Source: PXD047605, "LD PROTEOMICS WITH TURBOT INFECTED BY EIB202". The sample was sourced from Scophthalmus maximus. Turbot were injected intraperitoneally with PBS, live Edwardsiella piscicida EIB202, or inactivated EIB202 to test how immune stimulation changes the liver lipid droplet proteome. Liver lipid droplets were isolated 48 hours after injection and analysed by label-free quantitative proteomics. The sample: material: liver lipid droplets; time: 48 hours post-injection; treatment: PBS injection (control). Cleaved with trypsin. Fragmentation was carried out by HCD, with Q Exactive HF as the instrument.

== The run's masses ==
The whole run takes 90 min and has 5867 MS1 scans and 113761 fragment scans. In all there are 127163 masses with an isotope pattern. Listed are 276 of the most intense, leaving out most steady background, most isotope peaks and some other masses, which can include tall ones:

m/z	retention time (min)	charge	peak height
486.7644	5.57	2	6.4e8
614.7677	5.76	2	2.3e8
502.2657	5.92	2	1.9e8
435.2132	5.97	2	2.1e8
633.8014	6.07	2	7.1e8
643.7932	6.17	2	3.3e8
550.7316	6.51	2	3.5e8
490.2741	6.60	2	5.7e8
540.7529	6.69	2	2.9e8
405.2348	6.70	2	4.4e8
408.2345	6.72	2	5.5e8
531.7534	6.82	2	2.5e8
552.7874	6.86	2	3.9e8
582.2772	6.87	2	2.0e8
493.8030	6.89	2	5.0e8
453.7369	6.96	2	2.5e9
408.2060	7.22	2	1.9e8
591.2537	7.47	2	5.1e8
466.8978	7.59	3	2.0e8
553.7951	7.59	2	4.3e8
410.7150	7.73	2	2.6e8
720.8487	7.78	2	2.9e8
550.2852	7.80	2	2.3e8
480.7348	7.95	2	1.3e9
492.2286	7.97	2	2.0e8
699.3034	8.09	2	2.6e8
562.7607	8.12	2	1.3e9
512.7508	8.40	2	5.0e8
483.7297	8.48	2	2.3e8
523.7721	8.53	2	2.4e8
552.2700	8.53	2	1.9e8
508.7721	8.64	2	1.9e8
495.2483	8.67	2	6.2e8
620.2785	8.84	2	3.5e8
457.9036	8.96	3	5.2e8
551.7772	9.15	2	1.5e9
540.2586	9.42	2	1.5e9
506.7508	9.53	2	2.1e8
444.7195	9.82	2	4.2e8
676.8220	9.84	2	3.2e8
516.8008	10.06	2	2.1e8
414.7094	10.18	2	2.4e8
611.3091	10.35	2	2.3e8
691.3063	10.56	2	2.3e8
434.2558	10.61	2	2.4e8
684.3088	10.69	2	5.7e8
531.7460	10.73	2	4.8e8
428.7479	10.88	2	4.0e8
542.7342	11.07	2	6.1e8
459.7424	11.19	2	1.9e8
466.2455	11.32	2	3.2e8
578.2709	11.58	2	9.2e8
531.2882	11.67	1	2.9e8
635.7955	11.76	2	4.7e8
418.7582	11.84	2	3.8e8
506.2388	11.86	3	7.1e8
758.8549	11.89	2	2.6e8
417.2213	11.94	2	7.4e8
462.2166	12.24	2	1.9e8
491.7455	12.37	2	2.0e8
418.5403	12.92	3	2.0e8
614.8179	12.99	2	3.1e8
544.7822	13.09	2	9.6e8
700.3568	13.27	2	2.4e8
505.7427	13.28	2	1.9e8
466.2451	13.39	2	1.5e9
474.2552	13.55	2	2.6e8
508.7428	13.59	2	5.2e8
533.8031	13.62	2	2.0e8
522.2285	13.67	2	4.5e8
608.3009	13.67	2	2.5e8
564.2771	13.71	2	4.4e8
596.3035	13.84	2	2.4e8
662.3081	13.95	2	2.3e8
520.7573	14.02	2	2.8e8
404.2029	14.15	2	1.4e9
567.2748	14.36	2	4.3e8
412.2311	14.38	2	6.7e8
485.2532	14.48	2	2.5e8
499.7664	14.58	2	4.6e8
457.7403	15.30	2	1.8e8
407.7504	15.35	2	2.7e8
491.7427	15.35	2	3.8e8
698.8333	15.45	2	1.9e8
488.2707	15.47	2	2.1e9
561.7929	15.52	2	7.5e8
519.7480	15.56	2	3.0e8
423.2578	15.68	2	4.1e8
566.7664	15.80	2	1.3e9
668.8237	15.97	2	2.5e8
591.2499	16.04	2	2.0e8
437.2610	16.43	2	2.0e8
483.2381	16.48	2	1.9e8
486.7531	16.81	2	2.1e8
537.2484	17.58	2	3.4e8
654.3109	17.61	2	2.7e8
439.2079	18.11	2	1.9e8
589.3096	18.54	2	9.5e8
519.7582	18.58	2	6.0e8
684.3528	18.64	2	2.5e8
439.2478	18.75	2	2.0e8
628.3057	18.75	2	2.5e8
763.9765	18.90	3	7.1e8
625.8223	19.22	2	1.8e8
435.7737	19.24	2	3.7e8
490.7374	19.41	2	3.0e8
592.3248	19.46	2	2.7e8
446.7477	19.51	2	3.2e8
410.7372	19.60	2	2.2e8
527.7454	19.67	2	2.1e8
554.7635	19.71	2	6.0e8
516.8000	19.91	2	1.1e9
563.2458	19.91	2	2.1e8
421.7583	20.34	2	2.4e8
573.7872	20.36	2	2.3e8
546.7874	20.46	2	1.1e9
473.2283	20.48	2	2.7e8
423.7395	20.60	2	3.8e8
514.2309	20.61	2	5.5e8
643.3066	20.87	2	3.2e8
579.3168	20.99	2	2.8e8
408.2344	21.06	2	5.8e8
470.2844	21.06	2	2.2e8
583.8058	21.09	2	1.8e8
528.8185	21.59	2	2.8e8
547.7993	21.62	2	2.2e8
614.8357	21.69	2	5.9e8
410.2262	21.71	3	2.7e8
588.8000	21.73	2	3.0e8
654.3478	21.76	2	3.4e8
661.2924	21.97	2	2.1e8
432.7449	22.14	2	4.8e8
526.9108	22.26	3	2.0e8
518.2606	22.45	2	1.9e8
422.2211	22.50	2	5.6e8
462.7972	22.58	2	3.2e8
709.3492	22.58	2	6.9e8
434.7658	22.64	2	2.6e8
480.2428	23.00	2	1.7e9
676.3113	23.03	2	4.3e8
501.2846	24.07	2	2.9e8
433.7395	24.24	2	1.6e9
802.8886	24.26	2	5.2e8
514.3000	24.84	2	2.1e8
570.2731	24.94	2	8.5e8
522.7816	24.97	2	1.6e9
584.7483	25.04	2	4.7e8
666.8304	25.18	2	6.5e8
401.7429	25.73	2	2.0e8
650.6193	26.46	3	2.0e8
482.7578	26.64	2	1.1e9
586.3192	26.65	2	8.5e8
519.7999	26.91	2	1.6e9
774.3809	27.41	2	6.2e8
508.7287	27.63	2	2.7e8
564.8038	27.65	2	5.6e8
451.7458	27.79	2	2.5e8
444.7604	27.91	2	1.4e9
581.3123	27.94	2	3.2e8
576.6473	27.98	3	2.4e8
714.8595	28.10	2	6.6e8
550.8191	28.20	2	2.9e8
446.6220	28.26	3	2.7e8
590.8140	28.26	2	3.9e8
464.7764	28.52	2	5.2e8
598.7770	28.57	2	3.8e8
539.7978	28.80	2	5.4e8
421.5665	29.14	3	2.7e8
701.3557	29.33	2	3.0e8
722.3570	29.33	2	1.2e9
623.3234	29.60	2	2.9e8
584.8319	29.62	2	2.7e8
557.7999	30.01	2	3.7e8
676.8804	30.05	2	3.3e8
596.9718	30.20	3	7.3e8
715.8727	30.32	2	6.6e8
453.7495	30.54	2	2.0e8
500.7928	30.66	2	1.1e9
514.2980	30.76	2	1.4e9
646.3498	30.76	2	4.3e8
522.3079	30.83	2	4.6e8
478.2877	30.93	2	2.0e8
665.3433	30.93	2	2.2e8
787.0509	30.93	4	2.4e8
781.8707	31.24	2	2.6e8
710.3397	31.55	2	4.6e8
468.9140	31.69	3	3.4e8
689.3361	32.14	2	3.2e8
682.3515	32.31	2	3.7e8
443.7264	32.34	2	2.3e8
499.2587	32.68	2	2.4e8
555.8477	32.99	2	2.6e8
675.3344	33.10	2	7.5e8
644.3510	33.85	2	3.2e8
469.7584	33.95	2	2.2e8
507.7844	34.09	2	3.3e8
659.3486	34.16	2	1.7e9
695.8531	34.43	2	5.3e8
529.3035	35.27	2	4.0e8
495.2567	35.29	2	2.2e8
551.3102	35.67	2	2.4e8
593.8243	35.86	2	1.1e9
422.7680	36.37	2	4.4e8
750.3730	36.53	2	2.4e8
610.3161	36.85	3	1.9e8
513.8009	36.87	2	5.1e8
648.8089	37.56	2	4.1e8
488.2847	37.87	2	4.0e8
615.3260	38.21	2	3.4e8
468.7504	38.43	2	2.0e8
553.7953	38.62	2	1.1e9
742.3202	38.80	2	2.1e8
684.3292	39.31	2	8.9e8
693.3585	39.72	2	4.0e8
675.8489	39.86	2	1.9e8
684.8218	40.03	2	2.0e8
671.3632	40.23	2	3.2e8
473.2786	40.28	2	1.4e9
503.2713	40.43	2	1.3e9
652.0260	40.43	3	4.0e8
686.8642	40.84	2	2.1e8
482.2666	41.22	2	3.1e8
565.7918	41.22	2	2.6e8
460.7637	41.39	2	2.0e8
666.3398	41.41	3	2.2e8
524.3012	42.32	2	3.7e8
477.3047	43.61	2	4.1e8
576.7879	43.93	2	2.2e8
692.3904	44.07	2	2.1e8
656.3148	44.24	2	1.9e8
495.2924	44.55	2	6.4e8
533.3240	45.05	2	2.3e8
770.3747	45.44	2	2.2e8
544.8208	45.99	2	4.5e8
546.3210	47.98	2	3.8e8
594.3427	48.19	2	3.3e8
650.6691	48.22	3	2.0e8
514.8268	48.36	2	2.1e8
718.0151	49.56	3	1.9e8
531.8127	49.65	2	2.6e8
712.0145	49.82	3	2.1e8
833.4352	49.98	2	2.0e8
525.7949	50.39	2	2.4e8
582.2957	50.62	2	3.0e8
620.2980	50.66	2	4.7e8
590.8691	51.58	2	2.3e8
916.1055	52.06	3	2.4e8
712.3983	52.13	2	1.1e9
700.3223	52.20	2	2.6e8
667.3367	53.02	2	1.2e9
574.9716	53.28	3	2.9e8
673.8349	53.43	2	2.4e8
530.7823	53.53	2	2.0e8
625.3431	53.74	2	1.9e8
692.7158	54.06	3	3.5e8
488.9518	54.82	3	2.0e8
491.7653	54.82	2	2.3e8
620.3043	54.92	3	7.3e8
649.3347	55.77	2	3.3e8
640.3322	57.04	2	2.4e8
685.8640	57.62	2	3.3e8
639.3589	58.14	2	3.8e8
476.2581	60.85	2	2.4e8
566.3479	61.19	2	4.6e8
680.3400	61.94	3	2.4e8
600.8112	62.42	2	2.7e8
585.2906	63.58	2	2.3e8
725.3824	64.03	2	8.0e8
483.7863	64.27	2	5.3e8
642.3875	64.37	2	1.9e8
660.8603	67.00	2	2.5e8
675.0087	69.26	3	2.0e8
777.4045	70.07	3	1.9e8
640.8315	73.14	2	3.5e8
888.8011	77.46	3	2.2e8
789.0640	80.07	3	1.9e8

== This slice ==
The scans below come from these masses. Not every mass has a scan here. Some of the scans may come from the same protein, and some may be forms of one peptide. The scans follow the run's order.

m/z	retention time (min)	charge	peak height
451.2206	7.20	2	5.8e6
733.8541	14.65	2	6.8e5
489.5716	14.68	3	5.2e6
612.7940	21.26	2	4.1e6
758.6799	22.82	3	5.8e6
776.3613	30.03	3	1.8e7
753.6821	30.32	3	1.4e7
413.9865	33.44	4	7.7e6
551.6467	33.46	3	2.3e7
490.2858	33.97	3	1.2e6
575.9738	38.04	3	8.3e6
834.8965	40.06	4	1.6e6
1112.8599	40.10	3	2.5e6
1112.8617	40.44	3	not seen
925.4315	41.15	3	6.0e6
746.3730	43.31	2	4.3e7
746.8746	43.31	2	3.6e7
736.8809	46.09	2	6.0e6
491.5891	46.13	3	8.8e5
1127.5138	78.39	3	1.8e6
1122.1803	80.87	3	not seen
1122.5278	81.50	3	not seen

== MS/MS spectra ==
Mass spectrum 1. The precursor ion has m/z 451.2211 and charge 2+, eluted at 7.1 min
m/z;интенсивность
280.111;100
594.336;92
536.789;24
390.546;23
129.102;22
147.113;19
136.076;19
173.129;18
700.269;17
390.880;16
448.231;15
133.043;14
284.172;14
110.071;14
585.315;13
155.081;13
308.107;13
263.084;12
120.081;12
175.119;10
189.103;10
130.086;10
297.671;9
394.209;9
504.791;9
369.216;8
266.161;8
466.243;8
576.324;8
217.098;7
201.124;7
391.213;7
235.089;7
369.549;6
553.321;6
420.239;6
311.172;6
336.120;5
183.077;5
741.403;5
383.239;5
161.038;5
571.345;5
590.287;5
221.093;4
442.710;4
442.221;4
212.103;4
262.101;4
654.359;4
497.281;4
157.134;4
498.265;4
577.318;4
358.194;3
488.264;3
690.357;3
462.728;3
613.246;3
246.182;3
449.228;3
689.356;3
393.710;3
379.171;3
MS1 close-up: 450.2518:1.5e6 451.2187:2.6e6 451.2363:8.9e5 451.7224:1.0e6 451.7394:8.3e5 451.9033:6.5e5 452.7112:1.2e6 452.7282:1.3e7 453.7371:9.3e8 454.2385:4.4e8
What each peak is: 147.113 y1 +K, 284.172 y2 +H, 383.239 y3 +V, 497.281 y4 +N, 594.336 y5 +P, 297.671 y5(2+), 741.403 y6 +F, 308.107 b2 +C[+57.0215]F, 129.102 y1-18, 130.086 y1-17, 266.161 y2-18, 133.043 a1, 280.111 a2, 442.710 p-17(2+), 212.103 int(PN), 311.172 int(PNV), 448.231 int(PNVH), 110.071 immonium H, 120.081 immonium F
Top hit: C[+57.0215]FPNVHK
Certainty: very high, 99%
Other contenders: none
From: ferroxidase (SMAX5B_022299, A0A2U9C202)

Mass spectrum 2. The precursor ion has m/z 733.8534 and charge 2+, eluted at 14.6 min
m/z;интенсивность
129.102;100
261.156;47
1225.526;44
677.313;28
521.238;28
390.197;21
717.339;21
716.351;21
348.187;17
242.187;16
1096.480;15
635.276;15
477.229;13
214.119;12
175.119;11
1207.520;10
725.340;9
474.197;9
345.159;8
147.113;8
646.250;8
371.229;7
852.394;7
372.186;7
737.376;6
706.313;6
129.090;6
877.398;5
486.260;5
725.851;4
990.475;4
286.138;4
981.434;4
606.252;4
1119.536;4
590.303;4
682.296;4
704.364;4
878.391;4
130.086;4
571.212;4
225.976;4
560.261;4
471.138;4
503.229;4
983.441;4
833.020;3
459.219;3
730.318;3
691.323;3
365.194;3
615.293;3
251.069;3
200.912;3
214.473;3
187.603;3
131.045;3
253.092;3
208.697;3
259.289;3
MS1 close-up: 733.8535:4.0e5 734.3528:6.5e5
What each peak is: 147.113 y1 +K, 261.156 y2 +N, 348.187 y3 +S, 477.229 y4 +E, 590.303 y5 +I, 737.376 y6 +F, 852.394 y7 +D, 981.434 y8 +E, 1096.480 y9 +D, 1225.526 y10 +E, 677.313 y11(2+) +K, 242.187 b2 +LK, 371.229 b3 +E, 486.260 b4 +D, 615.293 b5 +E, 730.318 b6 +D, 877.398 b7 +F, 990.475 b8 +I, 1119.536 b9 +E, 560.261 b9(2+), 129.102 y1-18, 130.086 y1-17, 459.219 y4-18, 1207.520 y10-18, 725.340 p-17(2+)
Top hit: LKEDEDFIESNK
Certainty: very high, 99%
Other contenders: none
From: ferroxidase (SMAX5B_022299, A0A2U9C202)

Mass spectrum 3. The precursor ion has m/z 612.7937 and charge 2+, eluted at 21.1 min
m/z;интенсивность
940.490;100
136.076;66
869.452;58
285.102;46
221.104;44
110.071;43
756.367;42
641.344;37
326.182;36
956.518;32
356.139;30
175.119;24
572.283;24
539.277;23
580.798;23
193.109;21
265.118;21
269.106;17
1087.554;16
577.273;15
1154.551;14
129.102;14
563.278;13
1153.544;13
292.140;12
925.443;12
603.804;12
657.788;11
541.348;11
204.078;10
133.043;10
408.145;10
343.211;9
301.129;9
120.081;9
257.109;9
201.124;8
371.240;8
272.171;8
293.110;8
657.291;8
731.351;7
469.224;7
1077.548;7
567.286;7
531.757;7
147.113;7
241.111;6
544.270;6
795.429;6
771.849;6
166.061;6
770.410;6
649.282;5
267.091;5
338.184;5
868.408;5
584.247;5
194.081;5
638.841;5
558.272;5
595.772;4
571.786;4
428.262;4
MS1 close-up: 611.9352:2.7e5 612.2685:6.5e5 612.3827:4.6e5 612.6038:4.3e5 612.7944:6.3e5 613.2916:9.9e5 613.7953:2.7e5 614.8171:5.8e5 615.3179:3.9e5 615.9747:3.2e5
What each peak is: 175.119 y1 +R, 338.184 y2 +Y, 641.344 y5 +GFV, 756.367 y6 +N[+0.9840], 869.452 y7 +I, 940.490 y8 +A, 1077.548 y9 +H, 539.277 y9(2+), 285.102 b2 +M[+15.9949]H, 356.139 b3 +A, 469.224 b4 +I, 584.247 b5 +N[+0.9840], 221.104 b2-64, 267.091 b2-18, 292.140 b3-64, 577.273 b6-64, 257.109 a2, 580.798 p-64(2+), 110.071 immonium H, 120.081 immonium F, 136.076 immonium Y
Top hit: M[+15.9949]HAIN[+0.9840]GFVYR
Certainty: very high, 99%
Other contenders: none
From: ferroxidase (SMAX5B_022299, A0A2U9C202)

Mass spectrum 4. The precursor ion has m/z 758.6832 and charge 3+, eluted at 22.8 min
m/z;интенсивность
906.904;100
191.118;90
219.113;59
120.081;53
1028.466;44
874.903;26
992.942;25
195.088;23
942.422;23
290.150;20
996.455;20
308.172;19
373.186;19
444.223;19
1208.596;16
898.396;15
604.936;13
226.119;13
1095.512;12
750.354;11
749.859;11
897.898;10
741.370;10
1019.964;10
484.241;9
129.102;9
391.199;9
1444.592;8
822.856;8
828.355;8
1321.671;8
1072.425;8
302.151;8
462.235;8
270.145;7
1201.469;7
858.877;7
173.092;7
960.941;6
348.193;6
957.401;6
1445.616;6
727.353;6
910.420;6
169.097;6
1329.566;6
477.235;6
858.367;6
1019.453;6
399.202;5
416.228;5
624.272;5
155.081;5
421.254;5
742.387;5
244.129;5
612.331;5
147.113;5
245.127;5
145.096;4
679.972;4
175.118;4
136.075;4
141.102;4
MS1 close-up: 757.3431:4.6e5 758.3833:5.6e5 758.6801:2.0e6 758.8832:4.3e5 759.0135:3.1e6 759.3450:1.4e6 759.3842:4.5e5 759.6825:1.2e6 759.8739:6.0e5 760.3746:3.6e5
What each peak is: 147.113 y1 +K, 348.193 y3 +SN, 477.235 y4 +E, 624.272 y5 +M[+15.9949], 828.355 y7 +GF, 957.401 y8 +E, 1072.425 y9 +D, 1201.469 y10 +E, 1329.566 y11 +K, 1444.592 y12 +D, 822.856 y14(2+) +TV, 858.367 y15(2+) +A, 906.904 y16(2+) +P, 942.422 y17(2+) +A, 992.942 y18(2+) +T, 1028.466 y19(2+) +A, 219.113 b2 +AF, 290.150 b3 +A, 391.199 b4 +T, 462.235 b5 +A, 129.102 y1-18, 244.129 y2-17, 874.903 y16-64(2+), 897.898 y16-18(2+), 898.396 y16-17(2+), 910.420 y17-64(2+), 960.941 y18-64(2+), 1019.453 y19-18(2+), 373.186 b4-18, 444.223 b5-18, 191.118 a2, 141.102 int(AP-28), 145.096 int(AT-28), 155.081 int(AT-18), 169.097 int(AP), 173.092 int(AT), 270.145 int(TAP), 484.241 int(PATVD), 612.331 int(PATVDK), 120.081 immonium F
Top hit: AFATAPATVDKEDEGFM[+15.9949]ESNK
Certainty: very high, 99%
Other contenders: none
From: ferroxidase (SMAX5B_022299, A0A2U9C202)

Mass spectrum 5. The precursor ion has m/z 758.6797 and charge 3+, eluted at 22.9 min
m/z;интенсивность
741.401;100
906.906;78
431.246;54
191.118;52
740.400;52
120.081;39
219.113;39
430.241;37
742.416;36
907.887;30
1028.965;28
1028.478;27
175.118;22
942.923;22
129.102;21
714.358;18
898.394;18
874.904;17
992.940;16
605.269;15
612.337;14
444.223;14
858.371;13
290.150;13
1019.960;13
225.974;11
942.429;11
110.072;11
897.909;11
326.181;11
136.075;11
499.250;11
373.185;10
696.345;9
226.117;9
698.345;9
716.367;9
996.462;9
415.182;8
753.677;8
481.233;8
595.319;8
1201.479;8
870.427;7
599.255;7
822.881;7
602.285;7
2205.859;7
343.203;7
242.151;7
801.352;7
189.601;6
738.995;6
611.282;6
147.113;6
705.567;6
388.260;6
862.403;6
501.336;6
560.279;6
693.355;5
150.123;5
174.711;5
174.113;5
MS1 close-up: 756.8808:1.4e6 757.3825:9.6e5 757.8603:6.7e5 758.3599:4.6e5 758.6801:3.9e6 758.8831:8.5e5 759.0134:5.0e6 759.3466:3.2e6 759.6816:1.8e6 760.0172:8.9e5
The same precursor as scan 4 and at about the same time. Recurring here: scan 4's b3, y1, y10, y15(2+), y16(2+), y17(2+), y18(2+) and y19(2+).
What each peak is: 147.113 y1 +K, 1201.479 y10, 858.371 y15(2+), 906.906 y16(2+) +P, 942.429 y17(2+) +A, 992.940 y18(2+) +T, 1028.478 y19(2+) +A, 219.113 b2 +AF, 290.150 b3 +A, 129.102 y1-18, 874.904 y16-64(2+), 897.909 y16-18(2+), 898.394 y16-17(2+), 996.462 y19-64(2+), 1019.960 y19-17(2+), 373.185 b4-18, 444.223 b5-18, 191.118 a2, 612.337 int(PATVDK), 120.081 immonium F, 942.923 y17(2+)+i
Top hit: AFATAPATVDKEDEGFM[+15.9949]ESNK
Certainty: high, 90%
Other contenders: none
From: ferroxidase (SMAX5B_022299, A0A2U9C202)

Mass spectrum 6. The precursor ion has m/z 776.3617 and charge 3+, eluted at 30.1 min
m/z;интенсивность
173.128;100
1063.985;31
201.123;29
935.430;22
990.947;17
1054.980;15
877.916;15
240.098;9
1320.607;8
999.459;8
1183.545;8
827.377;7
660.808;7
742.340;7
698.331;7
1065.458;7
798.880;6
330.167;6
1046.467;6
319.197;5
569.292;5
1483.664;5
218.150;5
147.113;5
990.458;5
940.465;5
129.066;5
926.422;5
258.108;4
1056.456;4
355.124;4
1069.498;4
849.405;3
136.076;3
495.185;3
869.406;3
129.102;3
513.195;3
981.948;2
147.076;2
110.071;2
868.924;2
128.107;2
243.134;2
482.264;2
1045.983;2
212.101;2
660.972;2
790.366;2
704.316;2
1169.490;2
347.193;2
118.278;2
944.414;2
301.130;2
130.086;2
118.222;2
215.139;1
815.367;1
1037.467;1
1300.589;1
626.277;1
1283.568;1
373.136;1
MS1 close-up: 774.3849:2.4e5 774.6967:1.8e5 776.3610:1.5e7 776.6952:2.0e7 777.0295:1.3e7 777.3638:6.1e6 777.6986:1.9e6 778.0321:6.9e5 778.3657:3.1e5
What each peak is: 147.113 y1 +K, 218.150 y2 +A, 319.197 y3 +T, 482.264 y4 +Y, 569.292 y5 +S, 698.331 y6 +E, 827.377 y7 +E, 940.465 y8 +L, 1069.498 y9 +E, 1183.545 y10 +N, 1320.607 y11 +H, 660.808 y11(2+), 1483.664 y12 +Y, 742.340 y12(2+), 798.880 y13(2+) +L, 849.405 y14(2+) +T, 877.916 y15(2+) +G, 935.430 y16(2+) +D, 999.459 y17(2+) +Q, 1063.985 y18(2+) +E, 201.123 b2 +SI, 330.167 b3 +E, 815.367 b14(2+), 129.102 y1-18, 130.086 y1-17, 790.366 y13-17(2+), 869.406 y15-17(2+), 926.422 y16-18(2+), 990.947 y17-17(2+), 1054.980 y18-18(2+), 1046.467 b18-18(2+), 173.128 a2, 215.139 int(TL), 240.098 int(EQ-18), 243.134 int(IE), 258.108 int(EQ), 301.130 int(YH), 355.124 int(EQD-18), 373.136 int(EQD), 110.071 immonium H, 136.076 immonium Y
Top hit: SIEQDGTLYHNELEESYTAK
Certainty: very high, 99%
Other contenders: none
From: ferroxidase (SMAX5B_022299, A0A2U9C202)

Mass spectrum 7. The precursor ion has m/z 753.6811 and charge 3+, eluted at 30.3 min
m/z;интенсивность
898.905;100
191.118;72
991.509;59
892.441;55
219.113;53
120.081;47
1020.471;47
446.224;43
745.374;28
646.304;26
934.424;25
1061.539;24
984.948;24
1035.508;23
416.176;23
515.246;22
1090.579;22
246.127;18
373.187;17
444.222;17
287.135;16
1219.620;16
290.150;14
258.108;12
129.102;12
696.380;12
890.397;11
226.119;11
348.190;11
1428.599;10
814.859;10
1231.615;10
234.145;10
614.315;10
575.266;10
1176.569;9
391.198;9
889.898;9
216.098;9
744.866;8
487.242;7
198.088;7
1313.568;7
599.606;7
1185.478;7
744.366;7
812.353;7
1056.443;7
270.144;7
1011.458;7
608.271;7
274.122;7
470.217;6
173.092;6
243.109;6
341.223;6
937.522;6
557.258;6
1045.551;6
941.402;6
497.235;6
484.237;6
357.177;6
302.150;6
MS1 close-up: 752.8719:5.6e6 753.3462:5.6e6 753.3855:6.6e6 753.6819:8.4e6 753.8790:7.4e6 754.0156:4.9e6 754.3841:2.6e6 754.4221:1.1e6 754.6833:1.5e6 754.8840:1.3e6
What each peak is: 348.190 y3 +SNK, 608.271 y5 +ME, 812.353 y7 +GF, 941.402 y8 +E, 1185.478 y10 +ED, 1313.568 y11 +K, 1428.599 y12 +D, 814.859 y14(2+) +TV, 898.905 y16(2+) +PA, 934.424 y17(2+) +A, 984.948 y18(2+) +T, 1020.471 y19(2+) +A, 219.113 b2 +AF, 290.150 b3 +A, 391.198 b4 +T, 129.102 y1-18, 889.898 y16-18(2+), 890.397 y16-17(2+), 1011.458 y19-18(2+), 373.187 b4-18, 444.222 b5-18, 191.118 a2, 173.092 int(AT), 270.144 int(TAP), 484.237 int(PATVD), 120.081 immonium F
Top hit: AFATAPATVDKEDEGFMESNK as its M+1 isotope
Certainty: very high, 99%
Other contenders: none
From: ferroxidase (SMAX5B_022299, A0A2U9C202)

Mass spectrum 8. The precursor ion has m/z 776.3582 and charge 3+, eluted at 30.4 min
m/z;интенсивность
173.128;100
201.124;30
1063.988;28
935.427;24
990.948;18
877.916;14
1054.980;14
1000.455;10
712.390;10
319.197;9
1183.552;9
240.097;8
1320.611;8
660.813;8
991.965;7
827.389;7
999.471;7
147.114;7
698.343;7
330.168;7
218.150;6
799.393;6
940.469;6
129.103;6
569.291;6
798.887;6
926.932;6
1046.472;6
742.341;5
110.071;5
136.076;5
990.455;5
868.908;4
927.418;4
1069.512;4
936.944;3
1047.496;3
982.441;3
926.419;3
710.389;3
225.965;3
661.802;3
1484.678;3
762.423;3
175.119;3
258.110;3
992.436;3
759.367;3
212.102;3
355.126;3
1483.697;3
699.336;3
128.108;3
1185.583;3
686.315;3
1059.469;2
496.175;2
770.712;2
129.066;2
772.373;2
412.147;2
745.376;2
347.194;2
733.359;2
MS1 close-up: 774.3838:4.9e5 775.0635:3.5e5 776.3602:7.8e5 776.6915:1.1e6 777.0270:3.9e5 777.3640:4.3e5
The same precursor as scan 6 and at about the same time. The peaks in common include scan 6's y11, y11(2+), y12(2+), y13(2+), y15(2+), y16(2+), y17(2+) and y18(2+).
What each peak is: 147.114 y1 +K, 218.150 y2 +A, 319.197 y3 +T, 569.291 y5 +SY, 698.343 y6 +E, 827.389 y7 +E, 940.469 y8 +L, 1069.512 y9 +E, 1183.552 y10 +N, 1320.611 y11 +H, 660.813 y11(2+), 1483.697 y12 +Y, 742.341 y12(2+), 798.887 y13(2+) +L, 877.916 y15(2+) +GT, 935.427 y16(2+) +D, 999.471 y17(2+) +Q, 1063.988 y18(2+) +E, 201.124 b2 +SI, 330.168 b3 +E, 129.103 y1-18, 868.908 y15-18(2+), 926.419 y16-18(2+), 926.932 y16-17(2+), 990.948 y17-17(2+), 1054.980 y18-18(2+), 990.455 b9-17, 1046.472 b18-18(2+), 173.128 a2, 240.097 int(EQ-18), 258.110 int(EQ), 110.071 immonium H, 136.076 immonium Y, 799.393 y13(2+)+i
Top hit: SIEQDGTLYHNELEESYTAK
Certainty: very high, 99%
Other contenders: none
From: ferroxidase (SMAX5B_022299, A0A2U9C202)

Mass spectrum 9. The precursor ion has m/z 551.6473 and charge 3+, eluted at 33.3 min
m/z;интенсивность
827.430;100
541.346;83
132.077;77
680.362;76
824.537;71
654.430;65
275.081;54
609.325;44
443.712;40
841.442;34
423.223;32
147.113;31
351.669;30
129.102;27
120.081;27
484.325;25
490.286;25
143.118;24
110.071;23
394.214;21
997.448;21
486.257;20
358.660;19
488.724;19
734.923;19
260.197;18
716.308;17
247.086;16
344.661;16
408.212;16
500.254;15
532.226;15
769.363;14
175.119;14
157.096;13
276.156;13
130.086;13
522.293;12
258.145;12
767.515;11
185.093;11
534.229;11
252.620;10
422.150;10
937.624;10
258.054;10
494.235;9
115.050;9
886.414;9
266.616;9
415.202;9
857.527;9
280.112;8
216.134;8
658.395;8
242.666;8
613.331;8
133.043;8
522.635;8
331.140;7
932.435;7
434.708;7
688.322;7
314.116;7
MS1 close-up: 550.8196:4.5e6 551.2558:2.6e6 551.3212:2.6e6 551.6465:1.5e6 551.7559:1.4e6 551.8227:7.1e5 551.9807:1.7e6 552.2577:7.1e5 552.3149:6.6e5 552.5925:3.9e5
What each peak is: 175.119 y1 +R, 484.325 y4 +PVL, 242.666 y4(2+), 541.346 y5 +G, 654.430 y6 +L, 767.515 y7 +I, 824.537 y8 +G, 937.624 y9 +L, 734.923 y13(2+), 490.286 y13(3+), 522.635 y14(3+) +P, 185.093 b2 +SP, 716.308 b6, 358.660 b6(2+), 415.202 b7(2+) +L, 886.414 b8 +G, 443.712 b8(2+), 500.254 b9(2+) +I, 434.708 b8-18(2+), 157.096 a2, 532.226 int(HEQH), 110.071 immonium H
Top hit: SPHEQHLGILGPVLR
Certainty: very high, 99%
Other contenders: none
From: ferroxidase (SMAX5B_022299, A0A2U9C202)
Apparently also in the isolation window: NC[+57.0215]FASVFEK, charge 2, m/z 551.26; its peaks: 147.113 y1, 275.081 b2, 276.156 y2, 422.150 b3, 423.223 y3, 522.293 y4, 609.325 y5, 680.362 y6, 827.430 y7

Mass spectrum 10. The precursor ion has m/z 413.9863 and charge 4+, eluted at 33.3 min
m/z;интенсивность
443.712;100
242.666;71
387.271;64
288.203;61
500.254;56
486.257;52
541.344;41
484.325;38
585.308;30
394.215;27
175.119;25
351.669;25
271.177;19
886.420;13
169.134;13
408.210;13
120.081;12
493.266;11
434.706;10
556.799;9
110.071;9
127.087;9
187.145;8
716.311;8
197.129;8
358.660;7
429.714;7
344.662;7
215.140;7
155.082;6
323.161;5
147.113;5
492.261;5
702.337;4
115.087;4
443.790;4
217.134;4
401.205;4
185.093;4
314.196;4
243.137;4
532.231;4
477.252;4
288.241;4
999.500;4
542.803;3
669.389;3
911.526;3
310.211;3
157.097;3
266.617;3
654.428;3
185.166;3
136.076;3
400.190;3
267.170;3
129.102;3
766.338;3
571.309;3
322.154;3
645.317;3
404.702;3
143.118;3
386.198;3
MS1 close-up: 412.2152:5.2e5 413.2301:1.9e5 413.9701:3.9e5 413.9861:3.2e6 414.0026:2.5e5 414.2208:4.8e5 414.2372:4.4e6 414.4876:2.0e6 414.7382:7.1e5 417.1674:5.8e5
The same neutral mass as scan 9, in a different charge state and at about the same time. Shared peaks include scan 9's b8, b8(2+), b9(2+), y1, y4, y4(2+), y5 and y6.
What each peak is: 175.119 y1 +R, 288.203 y2 +L, 387.271 y3 +V, 484.325 y4 +P, 242.666 y4(2+), 541.344 y5 +G, 271.177 y5(2+), 654.428 y6 +L, 185.093 b2 +SP, 322.154 b3 +H, 716.311 b6 +EQH, 358.660 b6(2+), 886.420 b8 +LG, 443.712 b8(2+), 999.500 b9 +I, 500.254 b9(2+), 556.799 b10(2+) +L, 585.308 b11(2+) +G, 434.706 b8-18(2+), 157.097 a2, 127.087 int(GP-28), 155.082 int(GP), 169.134 int(PV-28), 197.129 int(PV), 310.211 int(PVL), 110.071 immonium H
Top hit: SPHEQHLGILGPVLR
Certainty: very high, 99%
Other contenders: none
From: ferroxidase (SMAX5B_022299, A0A2U9C202)

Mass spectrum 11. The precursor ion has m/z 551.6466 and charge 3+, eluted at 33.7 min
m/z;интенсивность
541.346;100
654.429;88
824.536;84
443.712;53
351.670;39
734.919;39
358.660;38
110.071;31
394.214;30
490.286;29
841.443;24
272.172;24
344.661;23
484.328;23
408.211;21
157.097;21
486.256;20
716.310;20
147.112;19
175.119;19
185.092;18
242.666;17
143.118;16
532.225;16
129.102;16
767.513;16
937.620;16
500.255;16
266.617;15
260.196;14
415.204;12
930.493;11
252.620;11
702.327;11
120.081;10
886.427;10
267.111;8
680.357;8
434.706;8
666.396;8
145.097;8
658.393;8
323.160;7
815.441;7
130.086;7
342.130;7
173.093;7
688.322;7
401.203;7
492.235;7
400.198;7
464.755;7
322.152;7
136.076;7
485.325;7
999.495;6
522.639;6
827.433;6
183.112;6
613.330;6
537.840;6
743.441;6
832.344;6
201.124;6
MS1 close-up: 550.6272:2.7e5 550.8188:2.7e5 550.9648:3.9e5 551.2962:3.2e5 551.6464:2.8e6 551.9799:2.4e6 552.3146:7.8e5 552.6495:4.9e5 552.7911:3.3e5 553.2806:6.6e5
Same neutral mass as scan 10, at another charge and at about the same time. The peaks in common include that scan's b8(2+), b9, b9(2+), y1, y4, y4(2+), y5 and y6.
What each peak is: 175.119 y1 +R, 484.328 y4 +PVL, 242.666 y4(2+), 541.346 y5 +G, 654.429 y6 +L, 767.513 y7 +I, 824.536 y8 +G, 937.620 y9 +L, 537.840 y10(2+) +H, 666.396 y12(2+) +EQ, 734.919 y13(2+) +H, 490.286 y13(3+), 522.639 y14(3+) +P, 185.092 b2 +SP, 322.152 b3 +H, 716.310 b6 +EQH, 358.660 b6(2+), 415.204 b7(2+) +L, 886.427 b8 +G, 443.712 b8(2+), 999.495 b9 +I, 500.255 b9(2+), 434.706 b8-18(2+), 157.097 a2, 267.111 int(HE), 532.225 int(HEQH), 110.071 immonium H
Top hit: SPHEQHLGILGPVLR
Certainty: very high, 99%
Other contenders: none
From: ferroxidase (SMAX5B_022299, A0A2U9C202)

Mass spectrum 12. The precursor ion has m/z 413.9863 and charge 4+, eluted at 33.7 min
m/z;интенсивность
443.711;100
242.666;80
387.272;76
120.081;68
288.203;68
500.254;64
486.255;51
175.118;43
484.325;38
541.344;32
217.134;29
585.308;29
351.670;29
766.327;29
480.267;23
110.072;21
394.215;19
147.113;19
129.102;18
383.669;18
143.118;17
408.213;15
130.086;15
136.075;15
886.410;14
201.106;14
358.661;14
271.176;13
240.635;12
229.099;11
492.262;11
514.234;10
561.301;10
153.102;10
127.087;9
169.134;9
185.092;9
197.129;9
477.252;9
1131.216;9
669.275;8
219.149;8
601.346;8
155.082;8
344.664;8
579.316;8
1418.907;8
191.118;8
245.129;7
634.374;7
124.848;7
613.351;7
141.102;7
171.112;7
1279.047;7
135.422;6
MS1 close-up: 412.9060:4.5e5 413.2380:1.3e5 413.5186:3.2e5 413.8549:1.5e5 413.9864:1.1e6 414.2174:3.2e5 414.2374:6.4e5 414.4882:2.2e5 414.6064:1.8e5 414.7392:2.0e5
Same precursor as scan 10 and at about the same time. Shared peaks include scan 10's b11(2+), y1, y2, y3, y4, y4(2+), y5 and y5(2+).
What each peak is: 175.118 y1 +R, 288.203 y2 +L, 387.272 y3 +V, 484.325 y4 +P, 242.666 y4(2+), 541.344 y5 +G, 271.176 y5(2+), 185.092 b2 +SP, 358.661 b6(2+), 886.410 b8 +LG, 443.711 b8(2+), 500.254 b9(2+) +I, 585.308 b11(2+) +LG, 127.087 int(GP-28), 143.118 int(LG-28), 155.082 int(GP), 169.134 int(PV-28), 171.112 int(LG), 197.129 int(PV), 110.072 immonium H
Top hit: SPHEQHLGILGPVLR
Certainty: very high, 99%
Other contenders: none
From: ferroxidase (SMAX5B_022299, A0A2U9C202)

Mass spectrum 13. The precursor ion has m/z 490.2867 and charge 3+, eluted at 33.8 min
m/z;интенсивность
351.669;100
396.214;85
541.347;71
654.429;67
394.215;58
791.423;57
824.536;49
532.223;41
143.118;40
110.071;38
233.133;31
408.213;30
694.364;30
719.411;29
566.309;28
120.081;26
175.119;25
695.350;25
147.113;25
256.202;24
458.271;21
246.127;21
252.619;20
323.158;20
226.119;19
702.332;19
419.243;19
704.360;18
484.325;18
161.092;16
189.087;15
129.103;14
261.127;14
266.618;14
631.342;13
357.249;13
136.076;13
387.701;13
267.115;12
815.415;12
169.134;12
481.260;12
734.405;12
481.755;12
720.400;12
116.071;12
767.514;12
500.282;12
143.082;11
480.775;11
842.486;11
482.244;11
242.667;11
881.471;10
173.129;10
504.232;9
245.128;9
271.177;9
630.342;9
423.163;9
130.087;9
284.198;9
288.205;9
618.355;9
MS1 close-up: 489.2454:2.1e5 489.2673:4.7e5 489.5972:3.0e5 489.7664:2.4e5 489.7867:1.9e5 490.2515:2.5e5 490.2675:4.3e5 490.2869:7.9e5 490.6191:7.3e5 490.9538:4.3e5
Relative to scan 10, this peptide measures about 184.08 Da lighter. Recurring here: that scan's y1, y2, y4, y4(2+), y5, y5(2+) and y6. Moved by the same mass, divided by the ion's charge: that scan's b6 to 532.223 (b4 here), b6(2+) to 266.618 (b4(2+) here), b8 to 702.332 (b6 here), b8(2+) to 351.669 (b6(2+) here), b9 to 815.415 (b7 here).
What each peak is: 175.119 y1 +R, 288.205 y2 +L, 484.325 y4 +PV, 242.667 y4(2+), 541.347 y5 +G, 271.177 y5(2+), 654.429 y6 +L, 767.514 y7 +I, 824.536 y8 +G, 532.223 b4, 266.618 b4(2+), 323.158 b5(2+) +L, 702.332 b6 +G, 351.669 b6(2+), 815.415 b7 +I, 408.213 b7(2+), 504.232 a4, 284.198 int(LGI), 110.071 immonium H
Top hit: HEQHLGILGPVLR
Certainty: very high, 99%
Other contenders: none
From: ferroxidase (SMAX5B_022299, A0A2U9C202)

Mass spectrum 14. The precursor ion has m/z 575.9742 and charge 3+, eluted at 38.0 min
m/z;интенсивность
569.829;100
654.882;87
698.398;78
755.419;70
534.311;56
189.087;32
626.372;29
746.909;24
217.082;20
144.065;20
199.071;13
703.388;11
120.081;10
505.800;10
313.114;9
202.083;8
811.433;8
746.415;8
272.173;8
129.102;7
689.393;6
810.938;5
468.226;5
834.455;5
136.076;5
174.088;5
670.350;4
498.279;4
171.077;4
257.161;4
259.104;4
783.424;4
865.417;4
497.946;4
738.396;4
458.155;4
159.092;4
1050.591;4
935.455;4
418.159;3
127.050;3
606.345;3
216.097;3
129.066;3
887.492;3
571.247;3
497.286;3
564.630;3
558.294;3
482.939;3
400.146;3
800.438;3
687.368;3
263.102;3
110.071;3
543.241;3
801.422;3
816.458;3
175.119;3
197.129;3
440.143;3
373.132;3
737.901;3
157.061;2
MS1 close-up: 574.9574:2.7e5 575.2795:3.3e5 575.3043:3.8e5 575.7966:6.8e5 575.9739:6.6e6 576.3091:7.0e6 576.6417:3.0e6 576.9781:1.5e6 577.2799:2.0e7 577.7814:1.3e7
What each peak is: 175.119 y1 +R, 272.173 y2 +P, 687.368 y5 +VC[+57.0215]R, 505.800 y8(2+) +PLL, 534.311 y9(2+) +G, 569.829 y10(2+) +A, 626.372 y11(2+) +L, 654.882 y12(2+) +G, 698.398 y13(2+) +S, 755.419 y14(2+) +N, 217.082 b2 +DT, 418.159 b4 +NS, 670.350 y5-17, 783.424 y6-17, 497.286 y8-17(2+), 1050.591 y9-17, 689.393 y13-18(2+), 746.415 y14-18(2+), 746.909 y14-17(2+), 199.071 b2-18, 313.114 b3-18, 400.146 b4-18, 458.155 b5-17, 189.087 a2, 129.066 int(AG), 174.088 int(NS-28), 202.083 int(NS), 216.097 int(TN), 259.104 int(NSG)
Top hit: DTNSGLAGPLLVC[+57.0215]RPR
Certainty: very high, 99%
Other contenders: none
From: ferroxidase (SMAX5B_022299, A0A2U9C202)

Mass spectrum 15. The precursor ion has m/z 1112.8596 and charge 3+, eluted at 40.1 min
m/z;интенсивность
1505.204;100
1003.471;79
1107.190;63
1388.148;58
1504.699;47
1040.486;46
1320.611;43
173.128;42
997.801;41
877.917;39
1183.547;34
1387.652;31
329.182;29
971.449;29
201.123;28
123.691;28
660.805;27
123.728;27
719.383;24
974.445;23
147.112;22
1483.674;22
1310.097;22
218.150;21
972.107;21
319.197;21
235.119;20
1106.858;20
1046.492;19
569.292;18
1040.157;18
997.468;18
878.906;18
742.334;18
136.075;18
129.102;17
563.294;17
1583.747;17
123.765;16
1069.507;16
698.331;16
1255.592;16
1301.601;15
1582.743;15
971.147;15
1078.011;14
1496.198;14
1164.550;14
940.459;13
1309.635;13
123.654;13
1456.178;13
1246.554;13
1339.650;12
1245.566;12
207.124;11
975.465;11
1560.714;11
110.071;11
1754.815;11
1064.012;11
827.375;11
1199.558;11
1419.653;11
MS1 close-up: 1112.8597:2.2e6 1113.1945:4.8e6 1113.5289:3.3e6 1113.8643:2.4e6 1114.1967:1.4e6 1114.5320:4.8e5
Relative to scan 6, this peptide measures about 1009.49 Da heavier. Shared peaks include scan 6's y8, y9, y10, y11, y11(2+), y12, y12(2+) and y15(2+). Shifted by that mass: that scan's b3 to 1339.650 (b12 here).
What each peak is: 147.112 y1 +K, 218.150 y2 +A, 319.197 y3 +T, 569.292 y5 +SY, 698.331 y6 +E, 827.375 y7 +E, 940.459 y8 +L, 1069.507 y9 +E, 1183.547 y10 +N, 1320.611 y11 +H, 660.805 y11(2+), 1483.674 y12 +Y, 742.334 y12(2+), 1754.815 y15 +GTL, 877.917 y15(2+), 1245.566 y21(2+), 1387.652 y24(2+) +GVQ, 1456.178 y25(2+) +H, 1504.699 y26(2+) +P, 1003.471 y26(3+), 201.123 b2 +SI, 329.182 b3 +Q, 563.294 b5 +PH, 719.383 b7 +GV, 1339.650 b12, 1582.743 b14 +QD, 1255.592 b22(2+), 129.102 y1-18, 1496.198 y26-17(2+), 1419.653 b25-17(2+), 173.128 a2, 1106.858 p-18(3+), 1107.190 p-17(3+), 207.124 int(PH-28), 235.119 int(PH), 110.071 immonium H, 136.075 immonium Y, 1388.148 y24(2+)+i, 1505.204 y26(2+)+i, 1583.747 b14+i
Top hit: SIQPHGVQYSIEQDGTLYHNELEESYTAK
Certainty: very high, 99%
Other contenders: none
From: ferroxidase (SMAX5B_022299, A0A2U9C202)

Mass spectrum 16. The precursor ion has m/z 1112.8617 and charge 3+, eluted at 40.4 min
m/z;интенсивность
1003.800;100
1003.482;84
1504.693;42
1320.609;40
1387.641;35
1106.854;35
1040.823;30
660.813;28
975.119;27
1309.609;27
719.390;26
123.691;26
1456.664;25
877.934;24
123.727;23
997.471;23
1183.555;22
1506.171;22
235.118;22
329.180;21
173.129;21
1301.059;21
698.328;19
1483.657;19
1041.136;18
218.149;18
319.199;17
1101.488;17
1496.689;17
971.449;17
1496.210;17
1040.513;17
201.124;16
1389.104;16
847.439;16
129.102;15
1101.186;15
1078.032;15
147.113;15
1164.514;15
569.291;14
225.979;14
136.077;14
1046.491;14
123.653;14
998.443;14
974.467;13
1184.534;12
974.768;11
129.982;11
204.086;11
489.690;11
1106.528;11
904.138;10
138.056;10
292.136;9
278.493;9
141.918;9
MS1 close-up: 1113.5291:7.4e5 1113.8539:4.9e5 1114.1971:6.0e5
The same precursor as scan 15 and at about the same time. The peaks in common include scan 15's y5, y6, y10, y11, y11(2+), y12, y24(2+) and y26(2+).
What each peak is: 147.113 y1 +K, 218.149 y2 +A, 319.199 y3 +T, 569.291 y5 +SY, 698.328 y6 +E, 1183.555 y10, 1320.609 y11 +H, 660.813 y11(2+), 1483.657 y12 +Y, 1309.609 y22(2+), 1387.641 y24(2+) +GV, 1504.693 y26(2+) +PH, 201.124 b2 +SI, 329.180 b3 +Q, 719.390 b7, 847.439 b8 +Q, 129.102 y1-18, 1301.059 y22-17(2+), 1496.210 y26-17(2+), 173.129 a2, 1106.854 p-18(3+), 136.077 immonium Y
Top hit: SIQPHGVQYSIEQDGTLYHNELEESYTAK
Certainty: high, 90%
Other contenders: none
From: ferroxidase (SMAX5B_022299, A0A2U9C202)

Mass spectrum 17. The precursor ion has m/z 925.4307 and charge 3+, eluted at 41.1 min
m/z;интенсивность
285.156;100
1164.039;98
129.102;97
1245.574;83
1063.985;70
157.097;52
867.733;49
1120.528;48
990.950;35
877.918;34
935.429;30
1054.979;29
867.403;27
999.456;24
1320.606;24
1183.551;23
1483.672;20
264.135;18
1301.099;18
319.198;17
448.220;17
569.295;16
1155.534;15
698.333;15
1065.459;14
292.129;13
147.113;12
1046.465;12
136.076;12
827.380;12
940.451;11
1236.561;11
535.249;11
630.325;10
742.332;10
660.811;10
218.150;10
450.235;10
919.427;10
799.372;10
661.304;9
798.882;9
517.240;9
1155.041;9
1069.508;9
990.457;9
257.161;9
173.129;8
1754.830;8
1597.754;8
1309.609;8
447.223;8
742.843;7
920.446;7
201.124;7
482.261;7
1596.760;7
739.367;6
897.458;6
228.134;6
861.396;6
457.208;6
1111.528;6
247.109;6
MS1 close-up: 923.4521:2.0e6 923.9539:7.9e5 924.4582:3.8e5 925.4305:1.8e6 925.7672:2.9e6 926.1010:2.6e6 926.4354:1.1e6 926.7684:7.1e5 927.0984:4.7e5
Relative to scan 6, the neutral mass is about 447.21 Da heavier. The peaks in common include scan 6's y11(2+), y12, y12(2+), y13(2+), y15(2+), y16(2+), y17(2+) and y18(2+).
What each peak is: 147.113 y1 +K, 218.150 y2 +A, 319.198 y3 +T, 482.261 y4 +Y, 569.295 y5 +S, 698.333 y6 +E, 827.380 y7 +E, 1069.508 y9 +EL, 1183.551 y10 +N, 1320.606 y11 +H, 660.811 y11(2+), 1483.672 y12 +Y, 742.332 y12(2+), 1596.760 y13 +L, 798.882 y13(2+), 1754.830 y15 +GT, 877.918 y15(2+), 935.429 y16(2+) +D, 999.456 y17(2+) +Q, 1063.985 y18(2+) +E, 1120.528 y19(2+) +I, 1164.039 y20(2+) +S, 1245.574 y21(2+) +Y, 1309.609 y22(2+) +Q, 157.097 b2 +GV, 285.156 b3 +Q, 448.220 b4 +Y, 535.249 b5 +S, 201.124 y2-17, 990.457 y17-18(2+), 990.950 y17-17(2+), 1054.979 y18-18(2+), 1111.528 y19-18(2+), 1155.041 y20-18(2+), 1155.534 y20-17(2+), 1236.561 y21-18(2+), 1301.099 y22-17(2+), 517.240 b5-18, 630.325 b6-18, 129.102 a2, 257.161 a3, 919.427 p-18(3+), 228.134 int(VQ), 264.135 int(QY-28), 292.129 int(QY), 136.076 immonium Y, 1597.754 y13+i
Top hit: GVQYSIEQDGTLYHNELEESYTAK
Certainty: very high, 99%
Other contenders: none
From: ferroxidase (SMAX5B_022299, A0A2U9C202)

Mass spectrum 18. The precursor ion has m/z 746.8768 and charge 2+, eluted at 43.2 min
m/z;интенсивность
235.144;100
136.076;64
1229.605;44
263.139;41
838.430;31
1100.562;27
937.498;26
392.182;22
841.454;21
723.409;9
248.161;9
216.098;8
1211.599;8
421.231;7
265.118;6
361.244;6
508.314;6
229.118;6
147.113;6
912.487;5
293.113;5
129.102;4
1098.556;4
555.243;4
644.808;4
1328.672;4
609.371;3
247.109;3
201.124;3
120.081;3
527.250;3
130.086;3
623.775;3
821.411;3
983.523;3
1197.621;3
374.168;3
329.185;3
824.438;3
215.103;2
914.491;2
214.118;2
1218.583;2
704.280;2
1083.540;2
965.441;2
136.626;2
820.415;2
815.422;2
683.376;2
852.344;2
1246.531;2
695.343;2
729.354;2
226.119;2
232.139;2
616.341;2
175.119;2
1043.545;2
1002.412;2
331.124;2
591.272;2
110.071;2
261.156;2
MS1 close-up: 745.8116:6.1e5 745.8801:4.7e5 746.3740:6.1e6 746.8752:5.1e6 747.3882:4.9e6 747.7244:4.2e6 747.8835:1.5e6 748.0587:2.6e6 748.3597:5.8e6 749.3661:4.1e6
What each peak is: 147.113 y1 +K, 248.161 y2 +T, 361.244 y3 +L, 508.314 y4 +F, 723.409 y6 +NT, 838.430 y7 +D, 937.498 y8 +V, 1100.562 y9 +Y, 1229.605 y10 +E, 1328.672 y11 +V, 263.139 b2 +YV, 392.182 b3 +E, 555.243 b4 +Y, 129.102 y1-18, 130.086 y1-17, 820.415 y7-18, 821.411 y7-17, 1083.540 y9-17, 1211.599 y10-18, 374.168 b3-18, 235.144 a2, 527.250 a4, 201.124 int(VE-28), 215.103 int(VD), 216.098 int(NT), 229.118 int(VE), 265.118 int(EY-28), 293.113 int(EY), 331.124 int(DNT), 120.081 immonium F, 136.076 immonium Y
Top hit: YVEYVDNTFLTK as its M+1 isotope
Certainty: very high, 99%
Other contenders: none
From: ferroxidase (SMAX5B_022299, A0A2U9C202)

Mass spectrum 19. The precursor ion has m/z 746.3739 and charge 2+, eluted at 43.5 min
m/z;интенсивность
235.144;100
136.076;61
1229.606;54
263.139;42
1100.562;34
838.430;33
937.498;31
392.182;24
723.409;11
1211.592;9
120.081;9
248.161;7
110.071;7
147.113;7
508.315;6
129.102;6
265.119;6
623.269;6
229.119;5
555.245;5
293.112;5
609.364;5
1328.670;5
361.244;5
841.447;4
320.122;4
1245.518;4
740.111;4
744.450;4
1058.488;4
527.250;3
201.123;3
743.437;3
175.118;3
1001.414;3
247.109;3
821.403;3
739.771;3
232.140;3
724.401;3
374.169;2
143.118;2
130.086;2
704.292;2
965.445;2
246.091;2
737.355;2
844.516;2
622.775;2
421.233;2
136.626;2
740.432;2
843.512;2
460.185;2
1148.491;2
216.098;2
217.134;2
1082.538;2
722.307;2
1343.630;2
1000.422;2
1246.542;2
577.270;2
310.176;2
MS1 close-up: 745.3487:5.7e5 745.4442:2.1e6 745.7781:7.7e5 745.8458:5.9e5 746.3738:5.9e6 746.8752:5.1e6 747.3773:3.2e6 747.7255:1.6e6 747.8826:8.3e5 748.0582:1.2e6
What each peak is: 147.113 y1 +K, 248.161 y2 +T, 361.244 y3 +L, 508.315 y4 +F, 609.364 y5 +T, 723.409 y6 +N, 838.430 y7 +D, 937.498 y8 +V, 1100.562 y9 +Y, 1229.606 y10 +E, 1328.670 y11 +V, 263.139 b2 +YV, 392.182 b3 +E, 555.245 b4 +Y, 129.102 y1-18, 130.086 y1-17, 821.403 y7-17, 1211.592 y10-18, 374.169 b3-18, 235.144 a2, 527.250 a4, 201.123 int(VE-28), 216.098 int(NT), 229.119 int(VE), 265.119 int(EY-28), 293.112 int(EY), 120.081 immonium F, 136.076 immonium Y
Top hit: YVEYVDNTFLTK
Certainty: very high, 99%
Other contenders: none
From: ferroxidase (SMAX5B_022299, A0A2U9C202)

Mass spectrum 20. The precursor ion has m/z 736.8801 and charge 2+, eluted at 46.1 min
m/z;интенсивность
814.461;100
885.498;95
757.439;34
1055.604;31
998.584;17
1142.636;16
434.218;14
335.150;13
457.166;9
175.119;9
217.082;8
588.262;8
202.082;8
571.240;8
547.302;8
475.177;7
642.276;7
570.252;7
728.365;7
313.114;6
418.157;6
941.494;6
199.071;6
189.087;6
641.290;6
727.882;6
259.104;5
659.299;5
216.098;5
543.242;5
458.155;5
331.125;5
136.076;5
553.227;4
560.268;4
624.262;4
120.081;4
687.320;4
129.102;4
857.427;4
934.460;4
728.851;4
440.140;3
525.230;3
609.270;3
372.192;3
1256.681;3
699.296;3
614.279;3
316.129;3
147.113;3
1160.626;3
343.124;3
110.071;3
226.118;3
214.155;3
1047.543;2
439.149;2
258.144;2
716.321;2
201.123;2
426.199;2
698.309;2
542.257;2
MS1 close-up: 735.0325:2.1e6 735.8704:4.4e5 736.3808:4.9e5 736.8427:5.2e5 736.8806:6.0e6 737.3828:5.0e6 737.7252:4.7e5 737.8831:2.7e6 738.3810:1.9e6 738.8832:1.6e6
Compared with scan 14, the neutral mass is about 253.16 Da lighter. Recurring here: that scan's b2, b4 and y1. Shifted by that mass: that scan's y5 to 434.218 (y3 here).
What each peak is: 175.119 y1 +R, 335.150 y2 +C[+57.0215], 434.218 y3 +V, 547.302 y4 +L, 757.439 y6 +PL, 814.461 y7 +G, 885.498 y8 +A, 998.584 y9 +L, 1055.604 y10 +G, 1142.636 y11 +S, 1256.681 y12 +N, 217.082 b2 +DT, 331.125 b3 +N, 418.157 b4 +S, 475.177 b5 +G, 588.262 b6 +L, 659.299 b7 +A, 716.321 b8 +G, 199.071 b2-18, 313.114 b3-18, 457.166 b5-18, 458.155 b5-17, 570.252 b6-18, 571.240 b6-17, 641.290 b7-18, 642.276 b7-17, 698.309 b8-18, 699.296 b8-17, 189.087 a2, 560.268 a6, 727.882 p-18(2+), 728.365 p-17(2+), 202.082 int(NS), 216.098 int(TN), 226.118 int(AGP), 258.144 int(SGL), 259.104 int(NSG)
Top hit: DTNSGLAGPLLVC[+57.0215]R
Certainty: very high, 99%
Other contenders: none
From: ferroxidase (SMAX5B_022299, A0A2U9C202)

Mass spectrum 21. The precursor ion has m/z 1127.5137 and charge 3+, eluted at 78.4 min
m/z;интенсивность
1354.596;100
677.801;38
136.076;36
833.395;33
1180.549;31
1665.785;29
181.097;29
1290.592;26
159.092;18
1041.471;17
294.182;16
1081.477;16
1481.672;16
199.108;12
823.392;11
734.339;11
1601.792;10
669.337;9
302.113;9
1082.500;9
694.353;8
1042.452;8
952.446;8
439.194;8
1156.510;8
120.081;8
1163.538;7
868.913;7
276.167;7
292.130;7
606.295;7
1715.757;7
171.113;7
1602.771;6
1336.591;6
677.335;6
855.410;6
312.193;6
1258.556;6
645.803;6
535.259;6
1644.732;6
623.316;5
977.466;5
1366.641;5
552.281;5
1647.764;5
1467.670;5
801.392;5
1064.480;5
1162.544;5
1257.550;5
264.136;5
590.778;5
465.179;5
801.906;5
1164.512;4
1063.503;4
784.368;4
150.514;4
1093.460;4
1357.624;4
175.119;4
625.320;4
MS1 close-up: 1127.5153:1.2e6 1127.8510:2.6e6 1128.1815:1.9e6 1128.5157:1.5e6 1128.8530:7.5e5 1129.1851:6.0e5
What each peak is: 175.119 y1 +R, 276.167 y2 +T, 669.337 y5 +M[+15.9949]FV, 784.368 y6 +D, 855.410 y7 +A, 1041.471 y9 +GE, 1156.510 y10 +D, 1257.550 y11 +T, 1354.596 y12 +P, 677.801 y12(2+), 1467.670 y13 +L, 734.339 y13(2+), 1665.785 y15 +PT, 833.395 y15(2+), 868.913 y16(2+) +A, 292.130 b2 +QY, 439.194 b3 +F, 552.281 b4 +I, 623.316 b5 +A, 694.353 b6 +A, 823.392 b7 +E, 952.446 b8 +E, 1081.477 b9 +E, 1180.549 b10 +V, 1366.641 b11 +W, 1481.672 b12 +D, 1644.732 b13 +Y, 1715.757 b14 +A, 977.466 y9-64, 1290.592 y12-64, 1336.591 y12-18, 645.803 y12-64(2+), 1601.792 y15-64, 1647.764 y15-18, 801.392 y15-64(2+), 535.259 b4-17, 606.295 b5-17, 677.335 b6-17, 1162.544 b10-18, 1163.538 b10-17, 264.136 a2, 171.113 int(PT-28), 181.097 int(PT-18), 199.108 int(PT), 294.182 int(PTL-18), 302.113 int(WD), 312.193 int(PTL), 465.179 int(WDY), 625.320 int(PTLPTD), 120.081 immonium F, 136.076 immonium Y, 159.092 immonium W, 1258.556 y11+i
Top hit: QYFIAAEEEVWDYAPTLPTDGEADM[+15.9949]FVTR
Certainty: very high, 99%
Other contenders: none
From: ferroxidase (SMAX5B_022299, A0A2U9C202)

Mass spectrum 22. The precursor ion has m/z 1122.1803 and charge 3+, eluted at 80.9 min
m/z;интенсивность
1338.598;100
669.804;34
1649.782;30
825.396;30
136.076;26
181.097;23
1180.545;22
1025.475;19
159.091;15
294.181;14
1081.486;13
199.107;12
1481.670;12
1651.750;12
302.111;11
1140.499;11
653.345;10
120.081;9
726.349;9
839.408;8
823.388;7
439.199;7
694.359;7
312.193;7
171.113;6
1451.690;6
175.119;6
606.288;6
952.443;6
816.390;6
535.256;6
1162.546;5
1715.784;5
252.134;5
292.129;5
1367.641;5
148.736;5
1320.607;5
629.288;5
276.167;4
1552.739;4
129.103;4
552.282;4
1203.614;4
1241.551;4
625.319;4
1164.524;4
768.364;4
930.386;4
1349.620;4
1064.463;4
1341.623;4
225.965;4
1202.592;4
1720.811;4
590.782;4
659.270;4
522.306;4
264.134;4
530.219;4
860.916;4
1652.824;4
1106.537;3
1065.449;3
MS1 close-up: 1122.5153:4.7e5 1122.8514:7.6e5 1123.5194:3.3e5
Against scan 21, this peptide measures about 16.00 Da lighter. The peaks in common include scan 21's b7, b8, b9, b10, b12, b14, y1 and y2. Shifted by that mass: scan 21's y5 to 653.345, y6 to 768.364, y7 to 839.408, y9 to 1025.475, y10 to 1140.499.
What each peak is: 175.119 y1 +R, 276.167 y2 +T, 522.306 y4 +FV, 653.345 y5 +M, 768.364 y6 +D, 839.408 y7 +A, 1025.475 y9 +GE, 1140.499 y10 +D, 1241.551 y11 +T, 1338.598 y12 +P, 669.804 y12(2+), 1451.690 y13 +L, 726.349 y13(2+), 1552.739 y14 +T, 1649.782 y15 +P, 825.396 y15(2+), 1720.811 y16 +A, 860.916 y16(2+), 292.129 b2 +QY, 439.199 b3 +F, 552.282 b4 +I, 694.359 b6 +AA, 823.388 b7 +E, 952.443 b8 +E, 1081.486 b9 +E, 1180.545 b10 +V, 1481.670 b12 +WD, 1715.784 b14 +YA, 1320.607 y12-18, 816.390 y15-18(2+), 535.256 b4-17, 606.288 b5-17, 1064.463 b9-17, 1162.546 b10-18, 1349.620 b11-17, 264.134 a2, 171.113 int(PT-28), 181.097 int(PT-18), 199.107 int(PT), 294.181 int(PTL-18), 302.111 int(WD), 312.193 int(PTL), 625.319 int(PTLPTD), 120.081 immonium F, 136.076 immonium Y, 159.091 immonium W
Top hit: QYFIAAEEEVWDYAPTLPTDGEADMFVTR
Certainty: very high, 99%
Other contenders: none
From: ferroxidase (SMAX5B_022299, A0A2U9C202)

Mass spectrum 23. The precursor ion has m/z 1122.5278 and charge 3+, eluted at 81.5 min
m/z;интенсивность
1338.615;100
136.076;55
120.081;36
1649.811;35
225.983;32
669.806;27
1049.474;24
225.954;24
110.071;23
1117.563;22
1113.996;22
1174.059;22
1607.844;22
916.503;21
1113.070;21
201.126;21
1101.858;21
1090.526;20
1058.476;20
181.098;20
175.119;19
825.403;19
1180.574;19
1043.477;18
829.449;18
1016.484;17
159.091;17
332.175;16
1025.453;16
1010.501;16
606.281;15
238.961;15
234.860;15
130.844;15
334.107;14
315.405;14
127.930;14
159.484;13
What each peak is: 175.119 y1 +R, 1025.453 y9, 1338.615 y12 +PTD, 669.806 y12(2+), 1649.811 y15 +PTL, 825.403 y15(2+), 1180.574 b10, 606.281 b5-17, 201.126 int(VT), 120.081 immonium F, 136.076 immonium Y, 159.091 immonium W
Top hit: QYFIAAEEEVWDYAPTLPTDGEADMFVTR as its M+1 isotope
Certainty: low, 60%
Other contenders: none
From: ferroxidase (SMAX5B_022299, A0A2U9C202), if the peptide is right

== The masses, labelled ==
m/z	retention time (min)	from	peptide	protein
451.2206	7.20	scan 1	C[+57.0215]FPNVHK	ferroxidase (A0A2U9C202)
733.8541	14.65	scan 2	LKEDEDFIESNK	ferroxidase (A0A2U9C202)
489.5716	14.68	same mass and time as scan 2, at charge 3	LKEDEDFIESNK	ferroxidase (A0A2U9C202)
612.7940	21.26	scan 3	M[+15.9949]HAIN[+0.9840]GFVYR	ferroxidase (A0A2U9C202)
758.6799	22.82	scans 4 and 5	AFATAPATVDKEDEGFM[+15.9949]ESNK	ferroxidase (A0A2U9C202)
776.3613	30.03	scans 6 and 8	SIEQDGTLYHNELEESYTAK	ferroxidase (A0A2U9C202)
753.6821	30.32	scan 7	AFATAPATVDKEDEGFMESNK as its M+1 isotope	ferroxidase (A0A2U9C202)
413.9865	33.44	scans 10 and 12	SPHEQHLGILGPVLR	ferroxidase (A0A2U9C202)
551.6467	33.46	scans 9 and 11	SPHEQHLGILGPVLR	ferroxidase (A0A2U9C202)
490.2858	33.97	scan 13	HEQHLGILGPVLR	ferroxidase (A0A2U9C202)
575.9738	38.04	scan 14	DTNSGLAGPLLVC[+57.0215]RPR	ferroxidase (A0A2U9C202)
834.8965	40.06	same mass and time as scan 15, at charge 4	SIQPHGVQYSIEQDGTLYHNELEESYTAK	ferroxidase (A0A2U9C202)
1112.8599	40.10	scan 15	SIQPHGVQYSIEQDGTLYHNELEESYTAK	ferroxidase (A0A2U9C202)
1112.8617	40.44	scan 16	SIQPHGVQYSIEQDGTLYHNELEESYTAK	ferroxidase (A0A2U9C202)
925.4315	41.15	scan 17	GVQYSIEQDGTLYHNELEESYTAK	ferroxidase (A0A2U9C202)
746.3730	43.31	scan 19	YVEYVDNTFLTK	ferroxidase (A0A2U9C202)
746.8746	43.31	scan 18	YVEYVDNTFLTK as its M+1 isotope	ferroxidase (A0A2U9C202)
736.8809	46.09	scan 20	DTNSGLAGPLLVC[+57.0215]R	ferroxidase (A0A2U9C202)
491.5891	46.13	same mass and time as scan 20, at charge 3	DTNSGLAGPLLVC[+57.0215]R	ferroxidase (A0A2U9C202)
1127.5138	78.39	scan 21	QYFIAAEEEVWDYAPTLPTDGEADM[+15.9949]FVTR	ferroxidase (A0A2U9C202)
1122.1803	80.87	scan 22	QYFIAAEEEVWDYAPTLPTDGEADMFVTR	ferroxidase (A0A2U9C202)
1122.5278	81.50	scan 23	QYFIAAEEEVWDYAPTLPTDGEADMFVTR as its M+1 isotope (uncertain)	ferroxidase (A0A2U9C202), if the peptide is right

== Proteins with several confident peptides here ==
- Scans 1, 2, 3, 4, 5, 6, 7, 8, 9, 10, 11, 12, 13, 14, 15, 16, 17, 18, 19, 20, 21 and 22: 13 peptides of ferroxidase (SMAX5B_022299, A0A2U9C202). These scans cover residues 247-258, 357-363, 372-400, 414-425, 429-443, 463-491, 550-565 and 600-630 of its 1073 residues. Scan 23 may belong here too.